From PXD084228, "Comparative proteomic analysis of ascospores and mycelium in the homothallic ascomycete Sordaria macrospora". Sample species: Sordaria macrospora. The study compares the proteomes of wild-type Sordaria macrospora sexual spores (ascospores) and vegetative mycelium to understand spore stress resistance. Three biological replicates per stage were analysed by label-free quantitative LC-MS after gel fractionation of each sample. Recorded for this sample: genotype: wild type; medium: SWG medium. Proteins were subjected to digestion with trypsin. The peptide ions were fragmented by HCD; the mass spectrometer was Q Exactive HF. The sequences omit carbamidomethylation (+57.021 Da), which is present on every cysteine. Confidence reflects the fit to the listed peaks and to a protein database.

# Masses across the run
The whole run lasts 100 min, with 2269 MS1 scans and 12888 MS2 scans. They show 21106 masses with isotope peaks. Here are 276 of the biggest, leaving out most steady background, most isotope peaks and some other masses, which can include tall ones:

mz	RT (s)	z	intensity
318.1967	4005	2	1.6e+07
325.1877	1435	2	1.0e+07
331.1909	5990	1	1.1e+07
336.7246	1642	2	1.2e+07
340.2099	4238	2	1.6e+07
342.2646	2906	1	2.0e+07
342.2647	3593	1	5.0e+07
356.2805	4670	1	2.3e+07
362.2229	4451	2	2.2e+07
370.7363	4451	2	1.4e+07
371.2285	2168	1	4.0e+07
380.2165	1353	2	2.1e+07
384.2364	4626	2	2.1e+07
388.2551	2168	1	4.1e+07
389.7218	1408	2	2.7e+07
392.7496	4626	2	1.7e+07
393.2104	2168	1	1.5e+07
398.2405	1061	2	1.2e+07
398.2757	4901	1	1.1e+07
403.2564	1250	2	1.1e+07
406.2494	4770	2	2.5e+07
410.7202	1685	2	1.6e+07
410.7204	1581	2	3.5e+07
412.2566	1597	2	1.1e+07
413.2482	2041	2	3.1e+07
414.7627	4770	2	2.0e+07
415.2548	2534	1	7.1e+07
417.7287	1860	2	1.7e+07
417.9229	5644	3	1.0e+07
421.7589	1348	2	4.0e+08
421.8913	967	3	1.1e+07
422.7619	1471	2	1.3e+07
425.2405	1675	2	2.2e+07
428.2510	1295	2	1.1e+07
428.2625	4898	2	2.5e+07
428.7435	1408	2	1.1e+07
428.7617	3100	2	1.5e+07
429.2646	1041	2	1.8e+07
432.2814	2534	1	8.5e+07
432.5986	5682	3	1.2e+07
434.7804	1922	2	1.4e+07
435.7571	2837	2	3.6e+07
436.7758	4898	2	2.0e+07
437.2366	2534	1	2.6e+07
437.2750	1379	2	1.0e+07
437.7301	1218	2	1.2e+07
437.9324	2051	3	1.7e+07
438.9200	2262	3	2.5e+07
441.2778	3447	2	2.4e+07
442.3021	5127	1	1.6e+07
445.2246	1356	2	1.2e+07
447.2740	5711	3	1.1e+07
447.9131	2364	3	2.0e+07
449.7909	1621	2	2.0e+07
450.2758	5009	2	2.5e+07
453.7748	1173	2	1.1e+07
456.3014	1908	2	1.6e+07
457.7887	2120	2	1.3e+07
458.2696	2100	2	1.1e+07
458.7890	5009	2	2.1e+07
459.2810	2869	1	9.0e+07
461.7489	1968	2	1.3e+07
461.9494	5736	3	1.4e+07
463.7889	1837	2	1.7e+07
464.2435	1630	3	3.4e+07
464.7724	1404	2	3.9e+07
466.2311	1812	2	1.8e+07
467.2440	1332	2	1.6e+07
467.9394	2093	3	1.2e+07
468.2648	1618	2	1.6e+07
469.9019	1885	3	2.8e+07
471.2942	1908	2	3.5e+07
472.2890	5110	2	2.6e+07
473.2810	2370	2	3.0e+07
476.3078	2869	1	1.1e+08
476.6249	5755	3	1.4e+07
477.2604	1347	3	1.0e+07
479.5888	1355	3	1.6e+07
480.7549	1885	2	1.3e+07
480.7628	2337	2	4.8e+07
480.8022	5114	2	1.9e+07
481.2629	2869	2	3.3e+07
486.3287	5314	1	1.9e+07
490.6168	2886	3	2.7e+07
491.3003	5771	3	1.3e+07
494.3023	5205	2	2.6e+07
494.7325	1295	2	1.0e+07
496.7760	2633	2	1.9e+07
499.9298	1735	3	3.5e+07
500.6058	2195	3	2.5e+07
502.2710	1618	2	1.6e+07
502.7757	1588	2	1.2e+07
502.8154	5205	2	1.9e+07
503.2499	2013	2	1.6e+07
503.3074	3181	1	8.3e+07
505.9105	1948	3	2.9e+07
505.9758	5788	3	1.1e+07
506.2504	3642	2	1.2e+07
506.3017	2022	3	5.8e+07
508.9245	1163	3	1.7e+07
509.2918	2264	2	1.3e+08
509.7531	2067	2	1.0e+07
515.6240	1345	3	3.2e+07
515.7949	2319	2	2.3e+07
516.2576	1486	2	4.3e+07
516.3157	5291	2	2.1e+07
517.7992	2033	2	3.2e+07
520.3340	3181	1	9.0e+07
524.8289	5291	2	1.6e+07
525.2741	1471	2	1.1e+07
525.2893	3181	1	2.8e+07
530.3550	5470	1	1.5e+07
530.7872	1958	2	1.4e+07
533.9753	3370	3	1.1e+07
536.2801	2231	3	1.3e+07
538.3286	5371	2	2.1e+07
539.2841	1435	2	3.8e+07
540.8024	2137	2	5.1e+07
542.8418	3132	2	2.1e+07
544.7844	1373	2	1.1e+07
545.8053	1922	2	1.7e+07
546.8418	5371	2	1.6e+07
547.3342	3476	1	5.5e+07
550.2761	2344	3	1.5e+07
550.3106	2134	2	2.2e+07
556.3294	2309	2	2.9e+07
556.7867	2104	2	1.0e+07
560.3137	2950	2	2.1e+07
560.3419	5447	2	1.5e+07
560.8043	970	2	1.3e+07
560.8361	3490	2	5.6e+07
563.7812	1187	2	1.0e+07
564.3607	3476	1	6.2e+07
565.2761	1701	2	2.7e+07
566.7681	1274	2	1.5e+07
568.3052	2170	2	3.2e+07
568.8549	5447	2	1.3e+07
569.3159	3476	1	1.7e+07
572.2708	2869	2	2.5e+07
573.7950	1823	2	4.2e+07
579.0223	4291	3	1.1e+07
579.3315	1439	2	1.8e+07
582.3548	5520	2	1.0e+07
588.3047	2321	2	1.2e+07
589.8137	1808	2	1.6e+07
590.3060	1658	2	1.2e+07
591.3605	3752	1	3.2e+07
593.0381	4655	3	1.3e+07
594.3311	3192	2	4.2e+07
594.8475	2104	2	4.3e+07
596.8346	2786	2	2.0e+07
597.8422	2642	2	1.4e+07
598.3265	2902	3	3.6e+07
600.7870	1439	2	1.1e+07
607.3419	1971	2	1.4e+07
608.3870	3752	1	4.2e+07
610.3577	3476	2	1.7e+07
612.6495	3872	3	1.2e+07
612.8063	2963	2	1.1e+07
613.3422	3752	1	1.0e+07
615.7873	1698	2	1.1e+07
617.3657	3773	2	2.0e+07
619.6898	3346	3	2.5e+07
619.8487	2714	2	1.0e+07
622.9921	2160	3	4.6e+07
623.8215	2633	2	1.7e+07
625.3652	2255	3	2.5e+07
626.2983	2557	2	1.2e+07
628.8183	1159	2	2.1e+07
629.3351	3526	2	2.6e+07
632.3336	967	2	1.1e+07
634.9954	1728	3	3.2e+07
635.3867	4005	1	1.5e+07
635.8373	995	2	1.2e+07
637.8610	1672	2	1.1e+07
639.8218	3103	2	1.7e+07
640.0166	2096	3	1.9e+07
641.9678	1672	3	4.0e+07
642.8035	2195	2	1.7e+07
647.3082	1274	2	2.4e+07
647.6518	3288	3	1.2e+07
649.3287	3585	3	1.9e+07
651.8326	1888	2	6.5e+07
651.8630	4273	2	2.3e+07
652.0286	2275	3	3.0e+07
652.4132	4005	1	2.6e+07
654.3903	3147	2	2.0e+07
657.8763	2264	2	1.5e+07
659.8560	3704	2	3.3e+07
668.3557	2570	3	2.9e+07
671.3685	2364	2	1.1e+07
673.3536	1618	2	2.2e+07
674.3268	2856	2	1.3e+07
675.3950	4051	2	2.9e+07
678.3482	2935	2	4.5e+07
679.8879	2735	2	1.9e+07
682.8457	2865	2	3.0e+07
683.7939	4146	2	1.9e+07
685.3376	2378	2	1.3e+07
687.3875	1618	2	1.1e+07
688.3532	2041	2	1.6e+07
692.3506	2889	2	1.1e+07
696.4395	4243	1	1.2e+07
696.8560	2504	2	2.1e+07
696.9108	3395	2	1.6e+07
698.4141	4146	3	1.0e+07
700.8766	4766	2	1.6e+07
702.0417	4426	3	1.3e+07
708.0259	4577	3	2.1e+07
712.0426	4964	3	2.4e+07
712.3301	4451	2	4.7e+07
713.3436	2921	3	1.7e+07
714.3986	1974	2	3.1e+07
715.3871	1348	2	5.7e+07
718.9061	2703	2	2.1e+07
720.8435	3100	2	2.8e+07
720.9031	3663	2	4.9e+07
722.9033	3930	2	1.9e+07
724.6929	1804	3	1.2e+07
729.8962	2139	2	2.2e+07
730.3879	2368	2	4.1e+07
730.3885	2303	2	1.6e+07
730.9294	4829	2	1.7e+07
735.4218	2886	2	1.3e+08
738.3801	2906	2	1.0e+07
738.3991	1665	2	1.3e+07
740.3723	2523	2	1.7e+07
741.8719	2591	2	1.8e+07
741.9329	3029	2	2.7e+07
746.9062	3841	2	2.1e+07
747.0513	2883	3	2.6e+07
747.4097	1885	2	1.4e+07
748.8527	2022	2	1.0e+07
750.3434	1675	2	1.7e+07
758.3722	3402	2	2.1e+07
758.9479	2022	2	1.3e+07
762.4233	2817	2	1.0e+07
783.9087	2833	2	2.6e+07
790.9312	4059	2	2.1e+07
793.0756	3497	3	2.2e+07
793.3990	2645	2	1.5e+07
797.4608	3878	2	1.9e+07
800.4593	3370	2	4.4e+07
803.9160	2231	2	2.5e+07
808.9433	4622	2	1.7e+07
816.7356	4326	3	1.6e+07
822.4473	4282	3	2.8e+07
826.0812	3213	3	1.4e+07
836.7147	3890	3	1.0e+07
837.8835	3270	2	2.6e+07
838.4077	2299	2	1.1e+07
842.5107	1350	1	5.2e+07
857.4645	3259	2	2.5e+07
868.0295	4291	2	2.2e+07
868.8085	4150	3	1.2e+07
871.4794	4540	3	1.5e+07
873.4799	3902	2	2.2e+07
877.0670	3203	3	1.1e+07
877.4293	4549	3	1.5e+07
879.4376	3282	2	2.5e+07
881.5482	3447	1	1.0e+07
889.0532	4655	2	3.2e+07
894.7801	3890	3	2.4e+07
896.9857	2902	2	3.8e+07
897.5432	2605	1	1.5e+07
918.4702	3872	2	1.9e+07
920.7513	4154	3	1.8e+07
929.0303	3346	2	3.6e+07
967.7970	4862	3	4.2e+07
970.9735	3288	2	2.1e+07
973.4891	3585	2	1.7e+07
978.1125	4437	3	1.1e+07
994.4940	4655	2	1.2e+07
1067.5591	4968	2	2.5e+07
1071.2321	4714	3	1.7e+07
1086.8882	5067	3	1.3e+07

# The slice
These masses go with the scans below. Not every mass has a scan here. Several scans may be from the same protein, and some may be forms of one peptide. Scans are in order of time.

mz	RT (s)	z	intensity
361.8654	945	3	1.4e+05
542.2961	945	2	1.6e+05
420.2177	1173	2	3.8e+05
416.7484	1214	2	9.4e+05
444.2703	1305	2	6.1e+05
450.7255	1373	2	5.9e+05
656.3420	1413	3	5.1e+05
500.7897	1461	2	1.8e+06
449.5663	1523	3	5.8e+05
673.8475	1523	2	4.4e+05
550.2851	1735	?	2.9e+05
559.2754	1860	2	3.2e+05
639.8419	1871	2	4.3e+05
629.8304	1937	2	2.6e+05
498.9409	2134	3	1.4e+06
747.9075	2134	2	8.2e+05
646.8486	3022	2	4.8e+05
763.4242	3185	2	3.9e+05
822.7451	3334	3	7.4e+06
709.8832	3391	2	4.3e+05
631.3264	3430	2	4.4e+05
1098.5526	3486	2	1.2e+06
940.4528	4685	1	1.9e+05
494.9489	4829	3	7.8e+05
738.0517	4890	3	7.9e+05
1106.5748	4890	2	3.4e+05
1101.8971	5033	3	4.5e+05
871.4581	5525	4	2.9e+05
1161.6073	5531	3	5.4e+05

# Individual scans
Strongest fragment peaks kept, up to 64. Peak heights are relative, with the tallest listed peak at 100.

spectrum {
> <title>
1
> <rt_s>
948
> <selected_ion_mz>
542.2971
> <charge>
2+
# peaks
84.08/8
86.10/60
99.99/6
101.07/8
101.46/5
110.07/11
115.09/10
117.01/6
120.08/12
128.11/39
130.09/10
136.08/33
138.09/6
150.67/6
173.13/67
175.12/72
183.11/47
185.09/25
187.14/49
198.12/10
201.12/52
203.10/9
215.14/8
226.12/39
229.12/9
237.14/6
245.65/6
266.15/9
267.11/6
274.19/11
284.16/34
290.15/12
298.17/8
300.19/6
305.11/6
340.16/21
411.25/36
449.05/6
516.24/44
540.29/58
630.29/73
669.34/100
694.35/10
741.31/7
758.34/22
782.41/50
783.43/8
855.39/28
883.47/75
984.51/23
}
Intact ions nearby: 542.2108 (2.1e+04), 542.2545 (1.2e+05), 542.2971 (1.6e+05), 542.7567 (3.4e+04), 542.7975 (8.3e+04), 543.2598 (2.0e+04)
Identified fragments: 175.12 y1; 274.19 y2; 411.25 y3; 540.29 y4; 669.34 y5; 782.41 y6; 883.47 y7; 984.51 y8; 201.12 b2; 183.11 b2-H2O; 284.16 b3-H2O; 173.13 a2; 185.09 int. TT-H2O; 187.14 int. TL-CO; 203.10 int. TT; 215.14 int. TL; 267.11 int. EH; 86.10 immonium L/I; 110.07 immonium H
Ranked matches: {"VTTLEEHVR": "firm, 99%"}

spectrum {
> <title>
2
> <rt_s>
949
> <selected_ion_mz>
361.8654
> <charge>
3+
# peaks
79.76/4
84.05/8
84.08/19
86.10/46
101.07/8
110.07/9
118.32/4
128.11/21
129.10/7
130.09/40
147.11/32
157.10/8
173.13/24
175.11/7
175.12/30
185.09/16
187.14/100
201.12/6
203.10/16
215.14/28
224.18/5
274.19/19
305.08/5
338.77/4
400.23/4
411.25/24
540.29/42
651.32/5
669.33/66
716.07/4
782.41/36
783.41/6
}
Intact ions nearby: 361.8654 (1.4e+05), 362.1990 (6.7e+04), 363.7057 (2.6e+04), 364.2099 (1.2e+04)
The same neutral mass as scan 1, at another charge and at about the same time. Shared peaks include scan 1's b2, y1, y2, y3, y4, y5 and y6.
Identified fragments: 175.12 y1; 274.19 y2; 411.25 y3; 540.29 y4; 669.33 y5; 782.41 y6; 201.12 b2; 651.32 y5-H2O; 173.13 a2; 185.09 int. TT-H2O; 187.14 int. TL-CO; 203.10 int. TT; 215.14 int. TL; 84.05 immonium E-H2O; 86.10 immonium L/I; 110.07 immonium H
Ranked matches: {"VTTLEEHVR": "firm, 99%"}

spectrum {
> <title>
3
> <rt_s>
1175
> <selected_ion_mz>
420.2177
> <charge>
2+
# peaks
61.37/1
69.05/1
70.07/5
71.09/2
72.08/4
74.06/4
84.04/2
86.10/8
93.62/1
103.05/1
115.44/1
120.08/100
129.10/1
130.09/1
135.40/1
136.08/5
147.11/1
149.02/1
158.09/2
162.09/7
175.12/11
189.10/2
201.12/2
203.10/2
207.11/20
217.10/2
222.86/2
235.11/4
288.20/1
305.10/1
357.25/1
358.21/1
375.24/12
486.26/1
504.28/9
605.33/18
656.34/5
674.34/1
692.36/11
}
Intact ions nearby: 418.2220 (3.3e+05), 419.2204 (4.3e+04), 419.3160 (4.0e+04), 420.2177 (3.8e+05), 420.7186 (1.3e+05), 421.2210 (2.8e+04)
Identified fragments: 175.12 y1; 288.20 y2; 375.24 y3; 504.28 y4; 605.33 y5; 692.36 y6; 235.11 b2; 158.09 y1-NH3; 358.21 y3-NH3; 486.26 y4-H2O; 674.34 y6-H2O; 217.10 b2-H2O; 207.11 a2; 201.12 int. SL; 74.06 immonium T; 84.04 immonium E-H2O; 86.10 immonium L/I; 120.08 immonium F
Ranked matches: {"FSTESLR": "firm, 99%"}

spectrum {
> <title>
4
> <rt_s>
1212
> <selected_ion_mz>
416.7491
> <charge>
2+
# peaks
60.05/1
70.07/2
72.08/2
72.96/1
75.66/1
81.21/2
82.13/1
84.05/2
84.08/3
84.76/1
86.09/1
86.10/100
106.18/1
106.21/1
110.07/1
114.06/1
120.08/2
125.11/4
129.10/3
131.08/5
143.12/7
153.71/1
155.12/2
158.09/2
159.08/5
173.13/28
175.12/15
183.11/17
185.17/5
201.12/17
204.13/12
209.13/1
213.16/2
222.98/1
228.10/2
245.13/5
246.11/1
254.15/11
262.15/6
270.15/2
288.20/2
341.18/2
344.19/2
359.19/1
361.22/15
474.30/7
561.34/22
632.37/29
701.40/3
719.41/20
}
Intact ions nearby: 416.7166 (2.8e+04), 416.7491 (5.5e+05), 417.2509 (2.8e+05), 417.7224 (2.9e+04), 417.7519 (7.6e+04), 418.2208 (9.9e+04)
Identified fragments: 175.12 y1; 262.15 y2; 361.22 y3; 474.30 y4; 561.34 y5; 632.37 y6; 719.41 y7; 201.12 b2; 359.19 b4; 158.09 y1-NH3; 245.13 y2-NH3; 344.19 y3-NH3; 701.40 y7-H2O; 183.11 b2-H2O; 254.15 b3-H2O; 341.18 b4-H2O; 173.13 a2; 131.08 int. SA-CO; 159.08 int. SA; 185.17 int. LV-CO; 213.16 int. LV; 228.10 int. SAS-H2O; 246.11 int. SAS; 60.05 immonium S; 72.08 immonium V; 86.10 immonium L/I
Ranked matches: {"LSASLVSR": "firm, 99%"}

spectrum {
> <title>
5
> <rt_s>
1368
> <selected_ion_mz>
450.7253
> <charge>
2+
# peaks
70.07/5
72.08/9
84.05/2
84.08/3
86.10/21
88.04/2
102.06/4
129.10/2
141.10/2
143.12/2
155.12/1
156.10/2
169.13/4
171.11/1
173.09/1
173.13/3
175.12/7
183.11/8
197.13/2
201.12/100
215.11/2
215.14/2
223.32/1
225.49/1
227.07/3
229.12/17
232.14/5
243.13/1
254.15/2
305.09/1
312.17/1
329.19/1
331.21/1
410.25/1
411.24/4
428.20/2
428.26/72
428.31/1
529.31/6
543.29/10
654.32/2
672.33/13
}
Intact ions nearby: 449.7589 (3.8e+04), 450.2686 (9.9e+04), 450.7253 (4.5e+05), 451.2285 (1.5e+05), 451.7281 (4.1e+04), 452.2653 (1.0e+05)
Identified fragments: 175.12 y1; 232.14 y2; 331.21 y3; 428.26 y4; 543.29 y5; 672.33 y6; 229.12 b2; 215.11 y2-NH3; 410.25 y4-H2O; 411.24 y4-NH3; 654.32 y6-H2O; 88.04 a1; 201.12 a2; 169.13 int. PV-CO; 197.13 int. PV; 243.13 int. LE; 254.15 int. PVG; 70.07 immonium P; 72.08 immonium V; 84.05 immonium E-H2O; 86.10 immonium L/I; 102.06 immonium E
Ranked matches: {"DLEDPVGR": "firm, 99%"}

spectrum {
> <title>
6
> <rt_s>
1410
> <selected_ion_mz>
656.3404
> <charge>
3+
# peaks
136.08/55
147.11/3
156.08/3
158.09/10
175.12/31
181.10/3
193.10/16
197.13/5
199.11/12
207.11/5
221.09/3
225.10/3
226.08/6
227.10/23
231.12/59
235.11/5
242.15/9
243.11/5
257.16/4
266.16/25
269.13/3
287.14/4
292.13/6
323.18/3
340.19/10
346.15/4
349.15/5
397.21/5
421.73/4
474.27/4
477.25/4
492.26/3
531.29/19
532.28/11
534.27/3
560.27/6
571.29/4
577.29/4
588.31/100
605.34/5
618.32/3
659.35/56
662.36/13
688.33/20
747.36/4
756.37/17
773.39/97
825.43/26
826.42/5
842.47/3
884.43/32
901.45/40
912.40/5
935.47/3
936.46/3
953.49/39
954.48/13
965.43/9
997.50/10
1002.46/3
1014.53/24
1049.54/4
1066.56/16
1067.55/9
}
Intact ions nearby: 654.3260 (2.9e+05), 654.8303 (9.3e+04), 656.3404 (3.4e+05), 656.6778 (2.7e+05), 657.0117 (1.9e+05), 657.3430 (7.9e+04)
Identified fragments: 175.12 y1; 474.27 y4; 531.29 y5; 588.31 y6; 659.35 y7; 773.39 y8; 901.45 y9; 1014.53 y10; 266.16 b2; 492.26 b4; 605.34 b5; 662.36 b6; 825.43 b7; 953.49 b8; 477.25 b8^2; 1066.56 b9; 158.09 y1-NH3; 287.14 y2-NH3; 571.29 y6-NH3; 756.37 y8-NH3; 884.43 y9-NH3; 997.50 y10-NH3; 935.47 b8-H2O; 936.46 b8-NH3; 1049.54 b9-NH3; 193.10 int. GY-CO; 199.11 int. PE-CO; 221.09 int. GY; 227.10 int. PE; 242.15 int. QL; 243.11 int. QN; 292.13 int. YQ; 340.19 int. PEL; 349.15 int. GYQ; 397.21 int. PELG; 560.27 int. PELGY; 688.33 int. PELGYQ; 136.08 immonium Y
Ranked matches: {"KHPELGYQLQNAGGGIER": "firm, 99%"}

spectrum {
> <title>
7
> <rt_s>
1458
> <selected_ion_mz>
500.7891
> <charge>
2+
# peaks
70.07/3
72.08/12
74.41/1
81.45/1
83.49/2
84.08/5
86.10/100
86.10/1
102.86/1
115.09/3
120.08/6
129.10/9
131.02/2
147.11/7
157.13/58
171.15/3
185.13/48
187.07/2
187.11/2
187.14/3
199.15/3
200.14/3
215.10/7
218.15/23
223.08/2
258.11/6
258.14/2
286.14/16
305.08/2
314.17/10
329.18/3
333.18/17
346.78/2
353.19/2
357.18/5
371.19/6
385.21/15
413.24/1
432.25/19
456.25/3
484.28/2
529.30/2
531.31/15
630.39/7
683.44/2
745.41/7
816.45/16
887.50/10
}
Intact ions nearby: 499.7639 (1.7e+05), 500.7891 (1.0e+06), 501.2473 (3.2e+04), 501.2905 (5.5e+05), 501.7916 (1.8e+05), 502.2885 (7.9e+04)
Identified fragments: 147.11 y1; 218.15 y2; 333.18 y3; 432.25 y4; 531.31 y5; 630.39 y6; 745.41 y7; 816.45 y8; 185.13 b2; 371.19 b4; 129.10 y1-H2O; 200.14 y2-H2O; 157.13 a2; 171.15 int. VV-CO; 187.07 int. AD; 187.11 int. DV-CO; 199.15 int. VV; 215.10 int. DV; 258.11 int. AAD; 286.14 int. ADV; 314.17 int. DVV; 357.18 int. AADV; 385.21 int. ADVV; 413.24 int. DVVV; 72.08 immonium V; 84.08 immonium K-NH3; 86.10 immonium L/I
Ranked matches: {"LAADVVVDAK": "firm, 99%"}

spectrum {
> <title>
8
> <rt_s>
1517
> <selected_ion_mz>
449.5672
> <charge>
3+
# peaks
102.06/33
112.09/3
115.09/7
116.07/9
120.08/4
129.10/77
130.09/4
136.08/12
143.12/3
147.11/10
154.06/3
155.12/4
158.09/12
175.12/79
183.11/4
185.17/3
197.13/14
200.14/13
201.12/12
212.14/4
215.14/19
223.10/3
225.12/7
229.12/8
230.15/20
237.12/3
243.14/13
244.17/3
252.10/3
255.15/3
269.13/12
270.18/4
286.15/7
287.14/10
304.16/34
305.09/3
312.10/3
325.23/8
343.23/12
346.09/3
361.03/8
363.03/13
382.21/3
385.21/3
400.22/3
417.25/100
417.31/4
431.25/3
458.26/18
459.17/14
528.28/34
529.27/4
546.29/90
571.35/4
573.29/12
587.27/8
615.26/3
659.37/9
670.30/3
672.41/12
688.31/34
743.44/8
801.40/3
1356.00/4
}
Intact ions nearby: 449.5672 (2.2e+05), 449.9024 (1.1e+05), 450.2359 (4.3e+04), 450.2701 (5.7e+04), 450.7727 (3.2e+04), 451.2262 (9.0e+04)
Identified fragments: 175.12 y1; 304.16 y2; 417.25 y3; 546.29 y4; 659.37 y5; 230.15 b2; 343.23 b3; 458.26 b4; 573.29 b5; 688.31 b6; 801.40 b7; 158.09 y1-NH3; 286.15 y2-H2O; 287.14 y2-NH3; 400.22 y3-NH3; 528.28 y4-H2O; 212.14 b2-H2O; 325.23 b3-H2O; 670.30 b6-H2O; 201.12 int. LD-CO; 215.14 int. LE-CO; 225.12 int. LE-H2O; 229.12 int. LD; 243.14 int. LE; 346.09 int. DDD; 459.17 int. LDDD; 102.06 immonium E; 112.09 immonium R-NH3
Ranked matches: {"TKLDDDLELER": "firm, 98%"}

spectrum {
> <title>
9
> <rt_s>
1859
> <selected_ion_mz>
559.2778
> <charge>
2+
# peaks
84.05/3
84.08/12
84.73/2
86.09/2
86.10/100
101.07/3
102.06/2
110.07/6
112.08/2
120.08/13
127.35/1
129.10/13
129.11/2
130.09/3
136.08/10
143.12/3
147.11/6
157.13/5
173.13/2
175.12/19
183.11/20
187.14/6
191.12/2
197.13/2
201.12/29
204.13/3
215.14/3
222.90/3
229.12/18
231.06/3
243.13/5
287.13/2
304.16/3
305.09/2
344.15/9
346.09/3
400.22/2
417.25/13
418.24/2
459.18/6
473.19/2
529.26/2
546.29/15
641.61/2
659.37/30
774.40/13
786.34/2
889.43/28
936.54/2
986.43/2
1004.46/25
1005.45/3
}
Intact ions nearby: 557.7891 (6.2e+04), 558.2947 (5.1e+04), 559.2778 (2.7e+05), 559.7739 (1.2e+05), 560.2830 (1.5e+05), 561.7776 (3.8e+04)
Compared with scan 8, the neutral mass is about 229.14 Da lighter. Shared peaks include scan 8's y1, y2, y3, y4 and y5. Moved by the same mass: scan 8's b4 to 229.12 (b2 here), b5 to 344.15 (b3 here), b6 to 459.18 (b4 here).
Identified fragments: 175.12 y1; 304.16 y2; 417.25 y3; 546.29 y4; 659.37 y5; 774.40 y6; 889.43 y7; 1004.46 y8; 229.12 b2; 344.15 b3; 459.18 b4; 287.13 y2-NH3; 400.22 y3-NH3; 529.26 y4-NH3; 201.12 a2; 215.14 int. LE-CO; 231.06 int. DD; 243.13 int. LE; 346.09 int. DDD; 473.19 int. DDLE; 84.05 immonium E-H2O; 86.10 immonium L/I; 102.06 immonium E
Ranked matches: {"LDDDLELER": "good, 90%"}

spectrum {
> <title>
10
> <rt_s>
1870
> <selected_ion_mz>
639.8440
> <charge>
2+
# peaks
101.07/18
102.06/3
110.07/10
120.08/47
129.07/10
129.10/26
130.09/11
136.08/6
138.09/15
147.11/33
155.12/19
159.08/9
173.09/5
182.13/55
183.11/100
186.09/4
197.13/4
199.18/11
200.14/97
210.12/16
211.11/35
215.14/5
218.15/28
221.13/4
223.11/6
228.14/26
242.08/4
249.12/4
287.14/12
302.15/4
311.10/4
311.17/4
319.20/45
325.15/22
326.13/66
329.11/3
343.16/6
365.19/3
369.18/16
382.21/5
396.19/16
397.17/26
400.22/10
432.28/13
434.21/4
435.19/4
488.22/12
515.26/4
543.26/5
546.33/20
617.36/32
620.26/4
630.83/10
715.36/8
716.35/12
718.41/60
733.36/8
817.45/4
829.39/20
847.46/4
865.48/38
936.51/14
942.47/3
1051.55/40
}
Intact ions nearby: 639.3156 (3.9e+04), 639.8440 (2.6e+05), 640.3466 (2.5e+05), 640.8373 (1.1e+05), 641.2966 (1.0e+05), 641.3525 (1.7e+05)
Identified fragments: 147.11 y1; 218.15 y2; 319.20 y3; 432.28 y4; 546.33 y5; 617.36 y6; 718.41 y7; 865.48 y8; 936.51 y9; 1051.55 y10; 228.14 b2; 343.16 b3; 733.36 b7; 129.10 y1-H2O; 130.09 y1-NH3; 210.12 b2-H2O; 211.11 b2-NH3; 325.15 b3-H2O; 326.13 b3-NH3; 396.19 b4-H2O; 397.17 b4-NH3; 543.26 b5-H2O; 829.39 b8-H2O; 942.47 b9-H2O; 101.07 a1; 200.14 a2; 630.83 p-H2O^2; 173.09 int. TA; 186.09 int. AN; 197.13 int. IT-H2O; 215.14 int. IT; 221.13 int. FT-CO; 249.12 int. FT; 287.14 int. TAN; 400.22 int. TANI; 434.21 int. FTAN; 435.19 int. DAFT; 120.08 immonium F
Ranked matches: {"QVDAFTANITAK": "firm, 99%"}

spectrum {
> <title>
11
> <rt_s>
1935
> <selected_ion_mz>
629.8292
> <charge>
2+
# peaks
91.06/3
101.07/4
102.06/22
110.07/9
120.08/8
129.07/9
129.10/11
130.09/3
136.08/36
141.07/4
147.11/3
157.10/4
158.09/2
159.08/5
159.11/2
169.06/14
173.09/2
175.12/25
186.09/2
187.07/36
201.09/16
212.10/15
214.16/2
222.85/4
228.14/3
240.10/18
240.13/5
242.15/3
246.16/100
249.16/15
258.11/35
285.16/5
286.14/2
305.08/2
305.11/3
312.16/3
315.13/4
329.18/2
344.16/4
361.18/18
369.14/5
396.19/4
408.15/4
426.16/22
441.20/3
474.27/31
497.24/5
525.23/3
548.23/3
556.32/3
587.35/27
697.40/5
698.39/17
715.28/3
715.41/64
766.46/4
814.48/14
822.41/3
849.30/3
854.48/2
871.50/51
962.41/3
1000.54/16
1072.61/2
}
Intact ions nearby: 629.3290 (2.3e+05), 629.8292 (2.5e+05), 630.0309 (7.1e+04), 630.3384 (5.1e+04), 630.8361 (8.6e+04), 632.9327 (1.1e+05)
Identified fragments: 175.12 y1; 246.16 y2; 361.18 y3; 474.27 y4; 587.35 y5; 715.41 y6; 814.48 y7; 871.50 y8; 1000.54 y9; 187.07 b2; 258.11 b3; 158.09 y1-NH3; 344.16 y3-NH3; 697.40 y6-H2O; 698.39 y6-NH3; 854.48 y8-NH3; 169.06 b2-H2O; 240.10 b3-H2O; 369.14 b4-H2O; 426.16 b5-H2O; 525.23 b6-H2O; 102.06 a1; 159.08 a2; 129.07 int. GA; 129.10 int. GV-CO; 157.10 int. GV; 173.09 int. AE-CO; 201.09 int. AE; 214.16 int. QI-CO; 228.14 int. VQ; 242.15 int. QI; 285.16 int. GVQ; 286.14 int. EGV; 315.13 int. GAEG; 101.07 immonium Q
Ranked matches: {"EGAEGVQILDAR at M+1": "firm, 99%"}

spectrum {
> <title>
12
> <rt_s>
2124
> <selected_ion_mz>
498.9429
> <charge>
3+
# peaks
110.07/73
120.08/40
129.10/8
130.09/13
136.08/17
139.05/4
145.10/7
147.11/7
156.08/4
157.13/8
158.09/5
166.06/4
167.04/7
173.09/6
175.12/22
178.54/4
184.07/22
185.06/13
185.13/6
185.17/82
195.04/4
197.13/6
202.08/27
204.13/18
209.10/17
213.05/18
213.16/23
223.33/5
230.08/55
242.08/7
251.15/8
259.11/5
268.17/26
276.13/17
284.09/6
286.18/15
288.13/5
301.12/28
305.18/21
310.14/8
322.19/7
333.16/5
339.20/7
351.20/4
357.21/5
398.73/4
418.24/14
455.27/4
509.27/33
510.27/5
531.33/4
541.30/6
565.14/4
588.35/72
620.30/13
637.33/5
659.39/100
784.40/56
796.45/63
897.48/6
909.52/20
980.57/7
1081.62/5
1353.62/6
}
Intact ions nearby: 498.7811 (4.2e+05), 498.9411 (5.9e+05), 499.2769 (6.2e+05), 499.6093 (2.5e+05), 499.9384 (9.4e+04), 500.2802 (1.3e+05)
Identified fragments: 175.12 y1; 418.24 y4; 531.33 y5; 588.35 y6; 659.39 y7; 796.45 y8; 398.73 y8^2; 909.52 y9; 455.27 y9^2; 980.57 y10; 1081.62 y11; 230.08 b2; 301.12 b3; 158.09 y1-NH3; 213.05 b2-NH3; 284.09 b3-NH3; 202.08 a2; 145.10 int. TA-CO; 157.13 int. AL-CO; 173.09 int. TA; 185.13 int. AL; 209.10 int. HA; 251.15 int. IH; 268.17 int. ALT-H2O; 286.18 int. ALT; 322.19 int. AIH; 357.21 int. ALTA; 110.07 immonium H
Ranked matches: {"NDALTAIHAGLTAAR": "firm, 99%"}

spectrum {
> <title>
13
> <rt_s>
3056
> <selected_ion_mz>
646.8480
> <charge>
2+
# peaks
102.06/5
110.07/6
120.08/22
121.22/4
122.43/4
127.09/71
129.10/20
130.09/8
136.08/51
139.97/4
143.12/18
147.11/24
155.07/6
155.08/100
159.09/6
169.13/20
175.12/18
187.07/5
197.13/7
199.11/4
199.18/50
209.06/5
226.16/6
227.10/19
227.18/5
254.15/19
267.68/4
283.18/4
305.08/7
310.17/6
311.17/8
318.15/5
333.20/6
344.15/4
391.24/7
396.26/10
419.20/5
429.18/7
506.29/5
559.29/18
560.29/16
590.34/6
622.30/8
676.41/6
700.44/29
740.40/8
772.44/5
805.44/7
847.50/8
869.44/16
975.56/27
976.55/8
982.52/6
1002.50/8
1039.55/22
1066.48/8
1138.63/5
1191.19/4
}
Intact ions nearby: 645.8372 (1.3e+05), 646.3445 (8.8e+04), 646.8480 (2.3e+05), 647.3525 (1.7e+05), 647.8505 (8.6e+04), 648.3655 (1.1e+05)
Identified fragments: 147.11 y1; 310.17 y2; 740.40 y6; 869.44 y7; 982.52 y8; 1039.55 y9; 1138.63 y10; 155.08 b2; 254.15 b3; 311.17 b4; 129.10 y1-H2O; 130.09 y1-NH3; 676.41 y6-CH4SO; 805.44 y7-CH4SO; 975.56 y9-CH4SO; 127.09 a2; 226.16 a3; 283.18 a4; 169.13 int. PV-CO; 187.07 int. EG; 197.13 int. PV; 318.15 int. GLM(+15.99); 102.06 immonium E; 136.08 immonium Y
Ranked matches: {"GPVGLEGLM(+15.99)IYK": "firm, 99%"}

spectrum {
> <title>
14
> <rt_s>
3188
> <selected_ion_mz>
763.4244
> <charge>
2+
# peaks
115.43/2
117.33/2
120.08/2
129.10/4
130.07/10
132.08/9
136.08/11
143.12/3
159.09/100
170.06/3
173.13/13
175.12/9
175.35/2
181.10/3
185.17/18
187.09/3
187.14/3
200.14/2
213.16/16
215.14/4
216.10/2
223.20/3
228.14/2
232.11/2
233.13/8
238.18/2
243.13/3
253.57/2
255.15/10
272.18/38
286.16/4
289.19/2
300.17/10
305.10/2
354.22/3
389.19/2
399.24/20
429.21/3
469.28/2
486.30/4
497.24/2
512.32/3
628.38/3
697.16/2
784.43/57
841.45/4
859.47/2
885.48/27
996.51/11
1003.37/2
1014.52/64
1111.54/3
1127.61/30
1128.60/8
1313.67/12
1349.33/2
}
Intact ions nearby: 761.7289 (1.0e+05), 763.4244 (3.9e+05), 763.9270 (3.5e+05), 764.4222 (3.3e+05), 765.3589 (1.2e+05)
Identified fragments: 175.12 y1; 486.30 y4; 784.43 y7; 885.48 y8; 1014.52 y9; 1127.61 y10; 1313.67 y11; 213.16 b2; 399.24 b3; 512.32 b4; 469.28 y4-NH3; 996.51 y9-H2O; 185.17 a2; 187.14 int. TL-CO; 215.14 int. TL; 243.13 int. IE; 272.18 int. WI-CO; 286.16 int. VW; 300.17 int. WI; 429.21 int. WIE; 497.24 int. PSNPT; 159.09 immonium W
Ranked matches: {"LVWIETPSNPTLR": "firm, 99%"}

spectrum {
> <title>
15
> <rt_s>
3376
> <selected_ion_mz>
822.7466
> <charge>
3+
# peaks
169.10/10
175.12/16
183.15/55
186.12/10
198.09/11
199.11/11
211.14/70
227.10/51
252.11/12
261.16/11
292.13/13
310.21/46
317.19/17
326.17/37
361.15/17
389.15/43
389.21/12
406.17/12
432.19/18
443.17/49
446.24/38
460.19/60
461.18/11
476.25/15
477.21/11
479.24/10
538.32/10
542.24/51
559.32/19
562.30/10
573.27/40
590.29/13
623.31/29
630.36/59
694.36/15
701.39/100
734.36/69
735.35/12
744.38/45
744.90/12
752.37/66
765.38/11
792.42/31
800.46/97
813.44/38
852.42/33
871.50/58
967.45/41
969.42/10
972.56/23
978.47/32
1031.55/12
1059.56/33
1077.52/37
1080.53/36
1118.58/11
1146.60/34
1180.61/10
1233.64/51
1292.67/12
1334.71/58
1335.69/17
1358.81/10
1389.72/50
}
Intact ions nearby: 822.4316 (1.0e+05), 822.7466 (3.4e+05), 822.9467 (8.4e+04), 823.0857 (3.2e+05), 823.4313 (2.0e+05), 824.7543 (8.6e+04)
Identified fragments: none
Ranked matches: not identified

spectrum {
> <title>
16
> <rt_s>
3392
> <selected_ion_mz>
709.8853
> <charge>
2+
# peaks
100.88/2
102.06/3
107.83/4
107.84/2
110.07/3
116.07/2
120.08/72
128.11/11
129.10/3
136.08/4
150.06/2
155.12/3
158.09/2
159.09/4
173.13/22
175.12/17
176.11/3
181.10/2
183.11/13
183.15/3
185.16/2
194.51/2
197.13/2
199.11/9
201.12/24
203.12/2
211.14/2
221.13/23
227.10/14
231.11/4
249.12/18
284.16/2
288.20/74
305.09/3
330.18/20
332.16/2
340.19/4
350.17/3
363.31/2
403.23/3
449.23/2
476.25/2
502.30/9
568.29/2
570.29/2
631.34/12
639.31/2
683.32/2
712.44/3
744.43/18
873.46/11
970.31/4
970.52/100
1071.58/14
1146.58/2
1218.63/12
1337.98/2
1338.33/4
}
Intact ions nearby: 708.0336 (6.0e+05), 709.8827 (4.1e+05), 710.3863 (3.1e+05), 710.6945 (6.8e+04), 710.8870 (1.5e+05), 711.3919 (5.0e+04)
Identified fragments: 175.12 y1; 288.20 y2; 403.23 y3; 502.30 y4; 631.34 y5; 744.43 y6; 873.46 y7; 970.52 y8; 1071.58 y9; 1218.63 y10; 201.12 b2; 449.23 b4; 158.09 y1-NH3; 183.11 b2-H2O; 330.18 b3-H2O; 173.13 a2; 181.10 int. TP-H2O; 199.11 int. TP; 221.13 int. TF-CO; 227.10 int. PE; 231.11 int. TF-H2O; 249.12 int. TF; 332.16 int. TFT-H2O; 340.19 int. PEI; 350.17 int. TFT; 568.29 int. PEIEV; 102.06 immonium E; 120.08 immonium F
Ranked matches: {"VTFTPEIEVDIR": "firm, 99%"}

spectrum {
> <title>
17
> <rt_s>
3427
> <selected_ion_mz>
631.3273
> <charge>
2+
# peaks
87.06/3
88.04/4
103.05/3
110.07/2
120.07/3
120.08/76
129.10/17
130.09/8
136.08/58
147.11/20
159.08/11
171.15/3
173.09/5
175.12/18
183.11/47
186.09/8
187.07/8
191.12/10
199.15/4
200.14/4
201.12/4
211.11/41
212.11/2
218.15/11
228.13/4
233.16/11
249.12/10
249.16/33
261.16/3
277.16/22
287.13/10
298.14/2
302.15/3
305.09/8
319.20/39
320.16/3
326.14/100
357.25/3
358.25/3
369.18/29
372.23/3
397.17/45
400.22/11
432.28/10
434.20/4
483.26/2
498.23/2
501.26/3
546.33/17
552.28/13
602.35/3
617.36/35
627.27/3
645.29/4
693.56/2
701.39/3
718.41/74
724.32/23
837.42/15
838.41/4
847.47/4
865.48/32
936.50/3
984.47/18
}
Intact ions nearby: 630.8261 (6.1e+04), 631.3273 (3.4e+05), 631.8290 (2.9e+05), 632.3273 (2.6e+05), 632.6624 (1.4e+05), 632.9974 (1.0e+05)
Compared with scan 10, this peptide measures about 17.03 Da lighter. The peaks in common include scan 10's y1, y2, y3, y4, y5, y6, y7 and y8. Shifted by that mass: that scan's b2 to 211.11, b3 to 326.14.
Identified fragments: 147.11 y1; 218.15 y2; 319.20 y3; 432.28 y4; 546.33 y5; 617.36 y6; 718.41 y7; 865.48 y8; 211.11 b2; 326.14 b3; 397.17 b4; 645.29 b6; 129.10 y1-H2O; 130.09 y1-NH3; 200.14 y2-H2O; 201.12 y2-NH3; 701.39 y7-NH3; 847.47 y8-H2O; 183.11 a2; 298.14 a3; 369.18 a4; 159.08 int. DA-CO; 173.09 int. TA; 186.09 int. AN; 187.07 int. DA; 228.13 int. NI; 249.12 int. FT; 287.13 int. TAN; 302.15 int. AFT-H2O; 320.16 int. AFT; 400.22 int. TANI; 434.20 int. FTAN; 87.06 immonium N; 88.04 immonium D; 120.08 immonium F
Ranked matches: {"(-17.03)-QVDAFTANITAK": "firm, 99%"}

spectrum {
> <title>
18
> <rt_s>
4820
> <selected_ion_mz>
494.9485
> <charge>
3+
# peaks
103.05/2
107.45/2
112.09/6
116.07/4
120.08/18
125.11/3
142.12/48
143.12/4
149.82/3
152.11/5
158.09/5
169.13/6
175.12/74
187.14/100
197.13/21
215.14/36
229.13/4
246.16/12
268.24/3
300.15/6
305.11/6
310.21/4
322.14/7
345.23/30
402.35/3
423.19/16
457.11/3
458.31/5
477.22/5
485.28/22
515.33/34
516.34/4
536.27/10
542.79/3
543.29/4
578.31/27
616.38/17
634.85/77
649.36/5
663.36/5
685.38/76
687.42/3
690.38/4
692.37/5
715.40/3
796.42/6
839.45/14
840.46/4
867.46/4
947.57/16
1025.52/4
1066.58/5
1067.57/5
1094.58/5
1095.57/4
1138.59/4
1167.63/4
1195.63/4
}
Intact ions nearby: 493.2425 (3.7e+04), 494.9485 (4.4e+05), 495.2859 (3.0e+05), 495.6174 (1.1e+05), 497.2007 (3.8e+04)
Identified fragments: none
Ranked matches: none found

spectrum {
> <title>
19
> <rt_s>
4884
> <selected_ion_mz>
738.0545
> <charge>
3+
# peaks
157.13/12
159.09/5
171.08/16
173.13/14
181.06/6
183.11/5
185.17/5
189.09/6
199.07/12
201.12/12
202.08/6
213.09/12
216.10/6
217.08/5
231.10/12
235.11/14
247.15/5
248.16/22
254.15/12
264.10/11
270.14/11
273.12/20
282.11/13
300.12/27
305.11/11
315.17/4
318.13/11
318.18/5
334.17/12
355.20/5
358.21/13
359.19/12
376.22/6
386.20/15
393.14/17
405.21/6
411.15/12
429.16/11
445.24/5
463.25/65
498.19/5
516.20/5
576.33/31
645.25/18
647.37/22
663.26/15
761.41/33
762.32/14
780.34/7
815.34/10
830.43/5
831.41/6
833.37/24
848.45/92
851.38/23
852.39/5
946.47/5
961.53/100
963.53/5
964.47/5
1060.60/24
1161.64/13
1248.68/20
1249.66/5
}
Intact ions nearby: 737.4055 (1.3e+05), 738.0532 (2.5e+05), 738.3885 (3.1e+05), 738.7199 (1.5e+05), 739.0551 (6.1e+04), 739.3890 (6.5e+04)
Identified fragments: 248.16 y2; 376.22 y3; 463.25 y4; 576.33 y5; 647.37 y6; 761.41 y7; 848.45 y8; 961.53 y9; 1060.60 y10; 1161.64 y11; 1248.68 y12; 217.08 b2; 318.13 b3; 780.34 b7; 851.38 b8; 964.47 b9; 358.21 y3-H2O; 359.19 y3-NH3; 445.24 y4-H2O; 830.43 y8-H2O; 831.41 y8-NH3; 199.07 b2-H2O; 300.12 b3-H2O; 429.16 b4-H2O; 516.20 b5-H2O; 663.26 b6-H2O; 762.32 b7-H2O; 833.37 b8-H2O; 946.47 b9-H2O; 189.09 a2; 173.13 int. IS-CO; 183.11 int. IS-H2O; 201.12 int. IS; 202.08 int. SN; 213.09 int. TE-H2O; 216.10 int. SQ; 231.10 int. TE; 235.11 int. SF; 247.15 int. FV; 273.12 int. SNA; 315.17 int. ISN; 334.17 int. SFV; 386.20 int. ISNA; 405.21 int. SFVA
Ranked matches: {"ESTESFVAISTVISNALSQTK": "firm, 99%"}

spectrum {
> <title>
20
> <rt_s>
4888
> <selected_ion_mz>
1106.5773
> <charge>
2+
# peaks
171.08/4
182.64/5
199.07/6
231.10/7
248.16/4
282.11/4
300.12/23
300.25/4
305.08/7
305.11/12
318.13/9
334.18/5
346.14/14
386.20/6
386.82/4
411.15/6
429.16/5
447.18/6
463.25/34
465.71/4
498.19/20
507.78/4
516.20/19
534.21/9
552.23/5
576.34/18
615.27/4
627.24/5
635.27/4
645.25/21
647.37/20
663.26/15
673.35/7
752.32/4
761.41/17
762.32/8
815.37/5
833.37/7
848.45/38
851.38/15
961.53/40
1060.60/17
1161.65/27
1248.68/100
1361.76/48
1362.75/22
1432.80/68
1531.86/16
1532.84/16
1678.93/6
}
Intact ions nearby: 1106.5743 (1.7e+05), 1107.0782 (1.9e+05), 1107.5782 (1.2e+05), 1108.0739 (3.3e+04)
The same neutral mass as scan 19, at another charge and at about the same time. Recurring here: that scan's y5, y6, y7, y8, y9, y10, y11 and y12.
Identified fragments: 248.16 y2; 463.25 y4; 576.34 y5; 647.37 y6; 761.41 y7; 848.45 y8; 961.53 y9; 1060.60 y10; 1161.65 y11; 1248.68 y12; 1361.76 y13; 1432.80 y14; 1531.86 y15; 1678.93 y16; 318.13 b3; 851.38 b8; 199.07 b2-H2O; 300.12 b3-H2O; 429.16 b4-H2O; 516.20 b5-H2O; 663.26 b6-H2O; 762.32 b7-H2O; 833.37 b8-H2O; 231.10 int. TE; 334.18 int. SFV; 386.20 int. ISNA
Ranked matches: {"ESTESFVAISTVISNALSQTK": "firm, 99%"}

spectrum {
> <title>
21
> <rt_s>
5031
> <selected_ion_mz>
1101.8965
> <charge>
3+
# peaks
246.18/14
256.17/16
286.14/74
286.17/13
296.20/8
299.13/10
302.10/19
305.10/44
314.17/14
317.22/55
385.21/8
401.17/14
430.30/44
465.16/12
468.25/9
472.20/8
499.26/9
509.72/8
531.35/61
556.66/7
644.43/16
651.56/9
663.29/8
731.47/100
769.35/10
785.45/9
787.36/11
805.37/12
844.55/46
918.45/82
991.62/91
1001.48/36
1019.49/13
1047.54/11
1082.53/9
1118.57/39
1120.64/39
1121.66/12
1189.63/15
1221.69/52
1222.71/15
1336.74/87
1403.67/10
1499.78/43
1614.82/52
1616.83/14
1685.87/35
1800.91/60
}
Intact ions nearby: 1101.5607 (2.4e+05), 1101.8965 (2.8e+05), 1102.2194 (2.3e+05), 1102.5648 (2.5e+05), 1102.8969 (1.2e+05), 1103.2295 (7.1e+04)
Identified fragments: 246.18 y2; 317.22 y3; 430.30 y4; 531.35 y5; 644.43 y6; 731.47 y7; 844.55 y8; 991.62 y9; 1221.69 y11; 1336.74 y12; 1499.78 y13; 1614.82 y14; 1685.87 y15; 1800.91 y16; 256.17 b3; 805.37 b9; 918.45 b10; 1019.49 b11; 1118.57 b12; 499.26 b6-H2O; 787.36 b9-H2O; 1001.48 b11-H2O; 286.14 int. VDA; 302.10 int. DAD; 314.17 int. VVD; 385.21 int. VVDA; 401.17 int. DAVD; 465.16 int. DADY
Ranked matches: {"AALSSSSSNITVVDAVDADYDTEFLSLTLAVK at M+1": "firm, 99%"}

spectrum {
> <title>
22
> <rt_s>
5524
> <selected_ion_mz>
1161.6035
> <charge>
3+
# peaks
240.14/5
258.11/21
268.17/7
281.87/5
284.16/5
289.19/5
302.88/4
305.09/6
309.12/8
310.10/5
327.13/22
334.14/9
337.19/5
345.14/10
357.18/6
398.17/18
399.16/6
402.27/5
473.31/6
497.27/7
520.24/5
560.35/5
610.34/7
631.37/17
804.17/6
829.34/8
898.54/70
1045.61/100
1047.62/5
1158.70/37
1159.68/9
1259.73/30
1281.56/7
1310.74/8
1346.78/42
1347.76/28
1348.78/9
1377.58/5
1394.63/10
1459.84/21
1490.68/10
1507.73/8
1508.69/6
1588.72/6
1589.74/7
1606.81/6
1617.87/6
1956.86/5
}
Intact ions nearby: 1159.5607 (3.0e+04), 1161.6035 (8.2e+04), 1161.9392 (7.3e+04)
Identified fragments: 289.19 y3; 402.27 y4; 473.31 y5; 560.35 y6; 631.37 y7; 898.54 y10; 1045.61 y11; 1158.70 y12; 1259.73 y13; 1346.78 y14; 1459.84 y15; 520.24 b5; 1281.56 b12; 1394.63 b13; 1507.73 b14; 1606.81 b15; 334.14 b3-H2O; 1377.58 b13-NH3; 1490.68 b14-NH3; 1589.74 b15-NH3; 240.14 int. PAA; 258.11 int. QE; 268.17 int. PAV; 327.13 int. QES-H2O; 345.14 int. QES; 357.18 int. VQE
Ranked matches: {"TSYPAACNSVETLLVQESALSTIFPAVASALAAK at M+2": "fair, 70%", "TSYPAACNSVETLLVQ(+0.98)ESALSTIFPAVASALAAK at M+1": "speculative, 15%"}

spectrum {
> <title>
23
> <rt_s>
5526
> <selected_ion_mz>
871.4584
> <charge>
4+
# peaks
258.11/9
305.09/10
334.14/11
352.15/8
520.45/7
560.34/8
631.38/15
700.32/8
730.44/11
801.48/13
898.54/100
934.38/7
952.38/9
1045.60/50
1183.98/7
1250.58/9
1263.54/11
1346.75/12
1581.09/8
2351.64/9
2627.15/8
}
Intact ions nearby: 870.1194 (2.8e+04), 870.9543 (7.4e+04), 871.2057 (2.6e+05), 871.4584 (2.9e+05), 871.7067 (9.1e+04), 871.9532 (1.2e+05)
Identified fragments: 560.34 y6; 631.38 y7; 730.44 y8; 801.48 y9; 898.54 y10; 1045.60 y11; 1346.75 y14; 352.15 b3; 952.38 b9; 334.14 b3-H2O; 934.38 b9-H2O; 1263.54 b12-H2O; 258.11 int. QE
Ranked matches: {"TSYPAACNSVETLLVQESALSTIFPAVASALAAK at M+2": "good, 85%"}

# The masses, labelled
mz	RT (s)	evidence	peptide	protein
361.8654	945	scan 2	VTTLEEHVR	AB hydrolase-1 domain-containing protein (A0A8S8ZX34)
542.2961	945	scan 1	VTTLEEHVR	AB hydrolase-1 domain-containing protein (A0A8S8ZX34)
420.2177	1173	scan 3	FSTESLR	Eukaryotic translation initiation factor 3 subunit H (A0A8S8ZNR9)
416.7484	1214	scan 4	LSASLVSR	glutamate-5-semialdehyde dehydrogenase (A0A8S8ZL34)
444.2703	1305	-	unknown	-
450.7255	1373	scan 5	DLEDPVGR	glutamate-5-semialdehyde dehydrogenase (A0A8S8ZL34)
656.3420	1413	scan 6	KHPELGYQLQNAGGGIER	AB hydrolase-1 domain-containing protein (A0A8S8ZX34)
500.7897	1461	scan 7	LAADVVVDAK	glutamate-5-semialdehyde dehydrogenase (A0A8S8ZL34)
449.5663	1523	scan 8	TKLDDDLELER	glutamate-5-semialdehyde dehydrogenase (A0A8S8ZL34)
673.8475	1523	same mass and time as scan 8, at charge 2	TKLDDDLELER	glutamate-5-semialdehyde dehydrogenase (A0A8S8ZL34)
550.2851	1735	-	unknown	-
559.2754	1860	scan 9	LDDDLELER	glutamate-5-semialdehyde dehydrogenase (A0A8S8ZL34)
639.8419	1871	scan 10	QVDAFTANITAK	Eukaryotic translation initiation factor 3 subunit H (A0A8S8ZNR9)
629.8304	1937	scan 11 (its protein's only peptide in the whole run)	EGAEGVQILDAR at M+1	Rhodanese domain-containing protein (A0A8S8ZGU9) (rests on one peptide)
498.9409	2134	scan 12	NDALTAIHAGLTAAR	glutamate-5-semialdehyde dehydrogenase (A0A8S8ZL34)
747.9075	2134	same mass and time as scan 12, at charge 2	NDALTAIHAGLTAAR	glutamate-5-semialdehyde dehydrogenase (A0A8S8ZL34)
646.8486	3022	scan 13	GPVGLEGLM(+15.99)IYK	glutamate-5-semialdehyde dehydrogenase (A0A8S8ZL34)
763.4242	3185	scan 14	LVWIETPSNPTLR	cystathionine gamma-lyase (A0A8S8ZFC4)
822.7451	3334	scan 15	unknown	-
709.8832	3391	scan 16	VTFTPEIEVDIR	cystathionine gamma-lyase (A0A8S8ZFC4)
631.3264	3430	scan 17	(-17.03)-QVDAFTANITAK	Eukaryotic translation initiation factor 3 subunit H (A0A8S8ZNR9)
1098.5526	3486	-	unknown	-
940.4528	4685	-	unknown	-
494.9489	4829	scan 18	unknown	-
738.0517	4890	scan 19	ESTESFVAISTVISNALSQTK	glutamate-5-semialdehyde dehydrogenase (A0A8S8ZL34)
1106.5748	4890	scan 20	ESTESFVAISTVISNALSQTK	glutamate-5-semialdehyde dehydrogenase (A0A8S8ZL34)
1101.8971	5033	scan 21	AALSSSSSNITVVDAVDADYDTEFLSLTLAVK at M+1	glutamate-5-semialdehyde dehydrogenase (A0A8S8ZL34)
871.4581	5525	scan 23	TSYPAACNSVETLLVQESALSTIFPAVASALAAK at M+2	glutamate-5-semialdehyde dehydrogenase (A0A8S8ZL34)
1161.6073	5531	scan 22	TSYPAACNSVETLLVQESALSTIFPAVASALAAK at M+2 (uncertain)	glutamate-5-semialdehyde dehydrogenase (A0A8S8ZL34)

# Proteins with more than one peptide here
- Scans 1, 2 and 6: 2 peptides of AB hydrolase-1 domain-containing protein (SMACR_12126, A0A8S8ZX34). These scans cover residues 168-194 of its 263 residues.
- Scans 3, 10 and 17: 2 peptides of Eukaryotic translation initiation factor 3 subunit H (SMACR_03033, A0A8S8ZNR9). These scans cover residues 169-175 and 336-347 of its 358 residues.
- Scans 4, 5, 7, 8, 9, 12, 13, 19, 20, 21, 22 and 23: 10 peptides of glutamate-5-semialdehyde dehydrogenase (SMACR_08386, A0A8S8ZL34). These scans cover residues 31-45, 68-75, 96-103, 108-118, 158-178, 246-289, 301-332 and 406-417 of its 446 residues.
- Scans 14 and 16: 2 peptides of cystathionine gamma-lyase (SMACR_04891, A0A8S8ZFC4). These scans cover residues 136-147 and 156-168 of its 417 residues.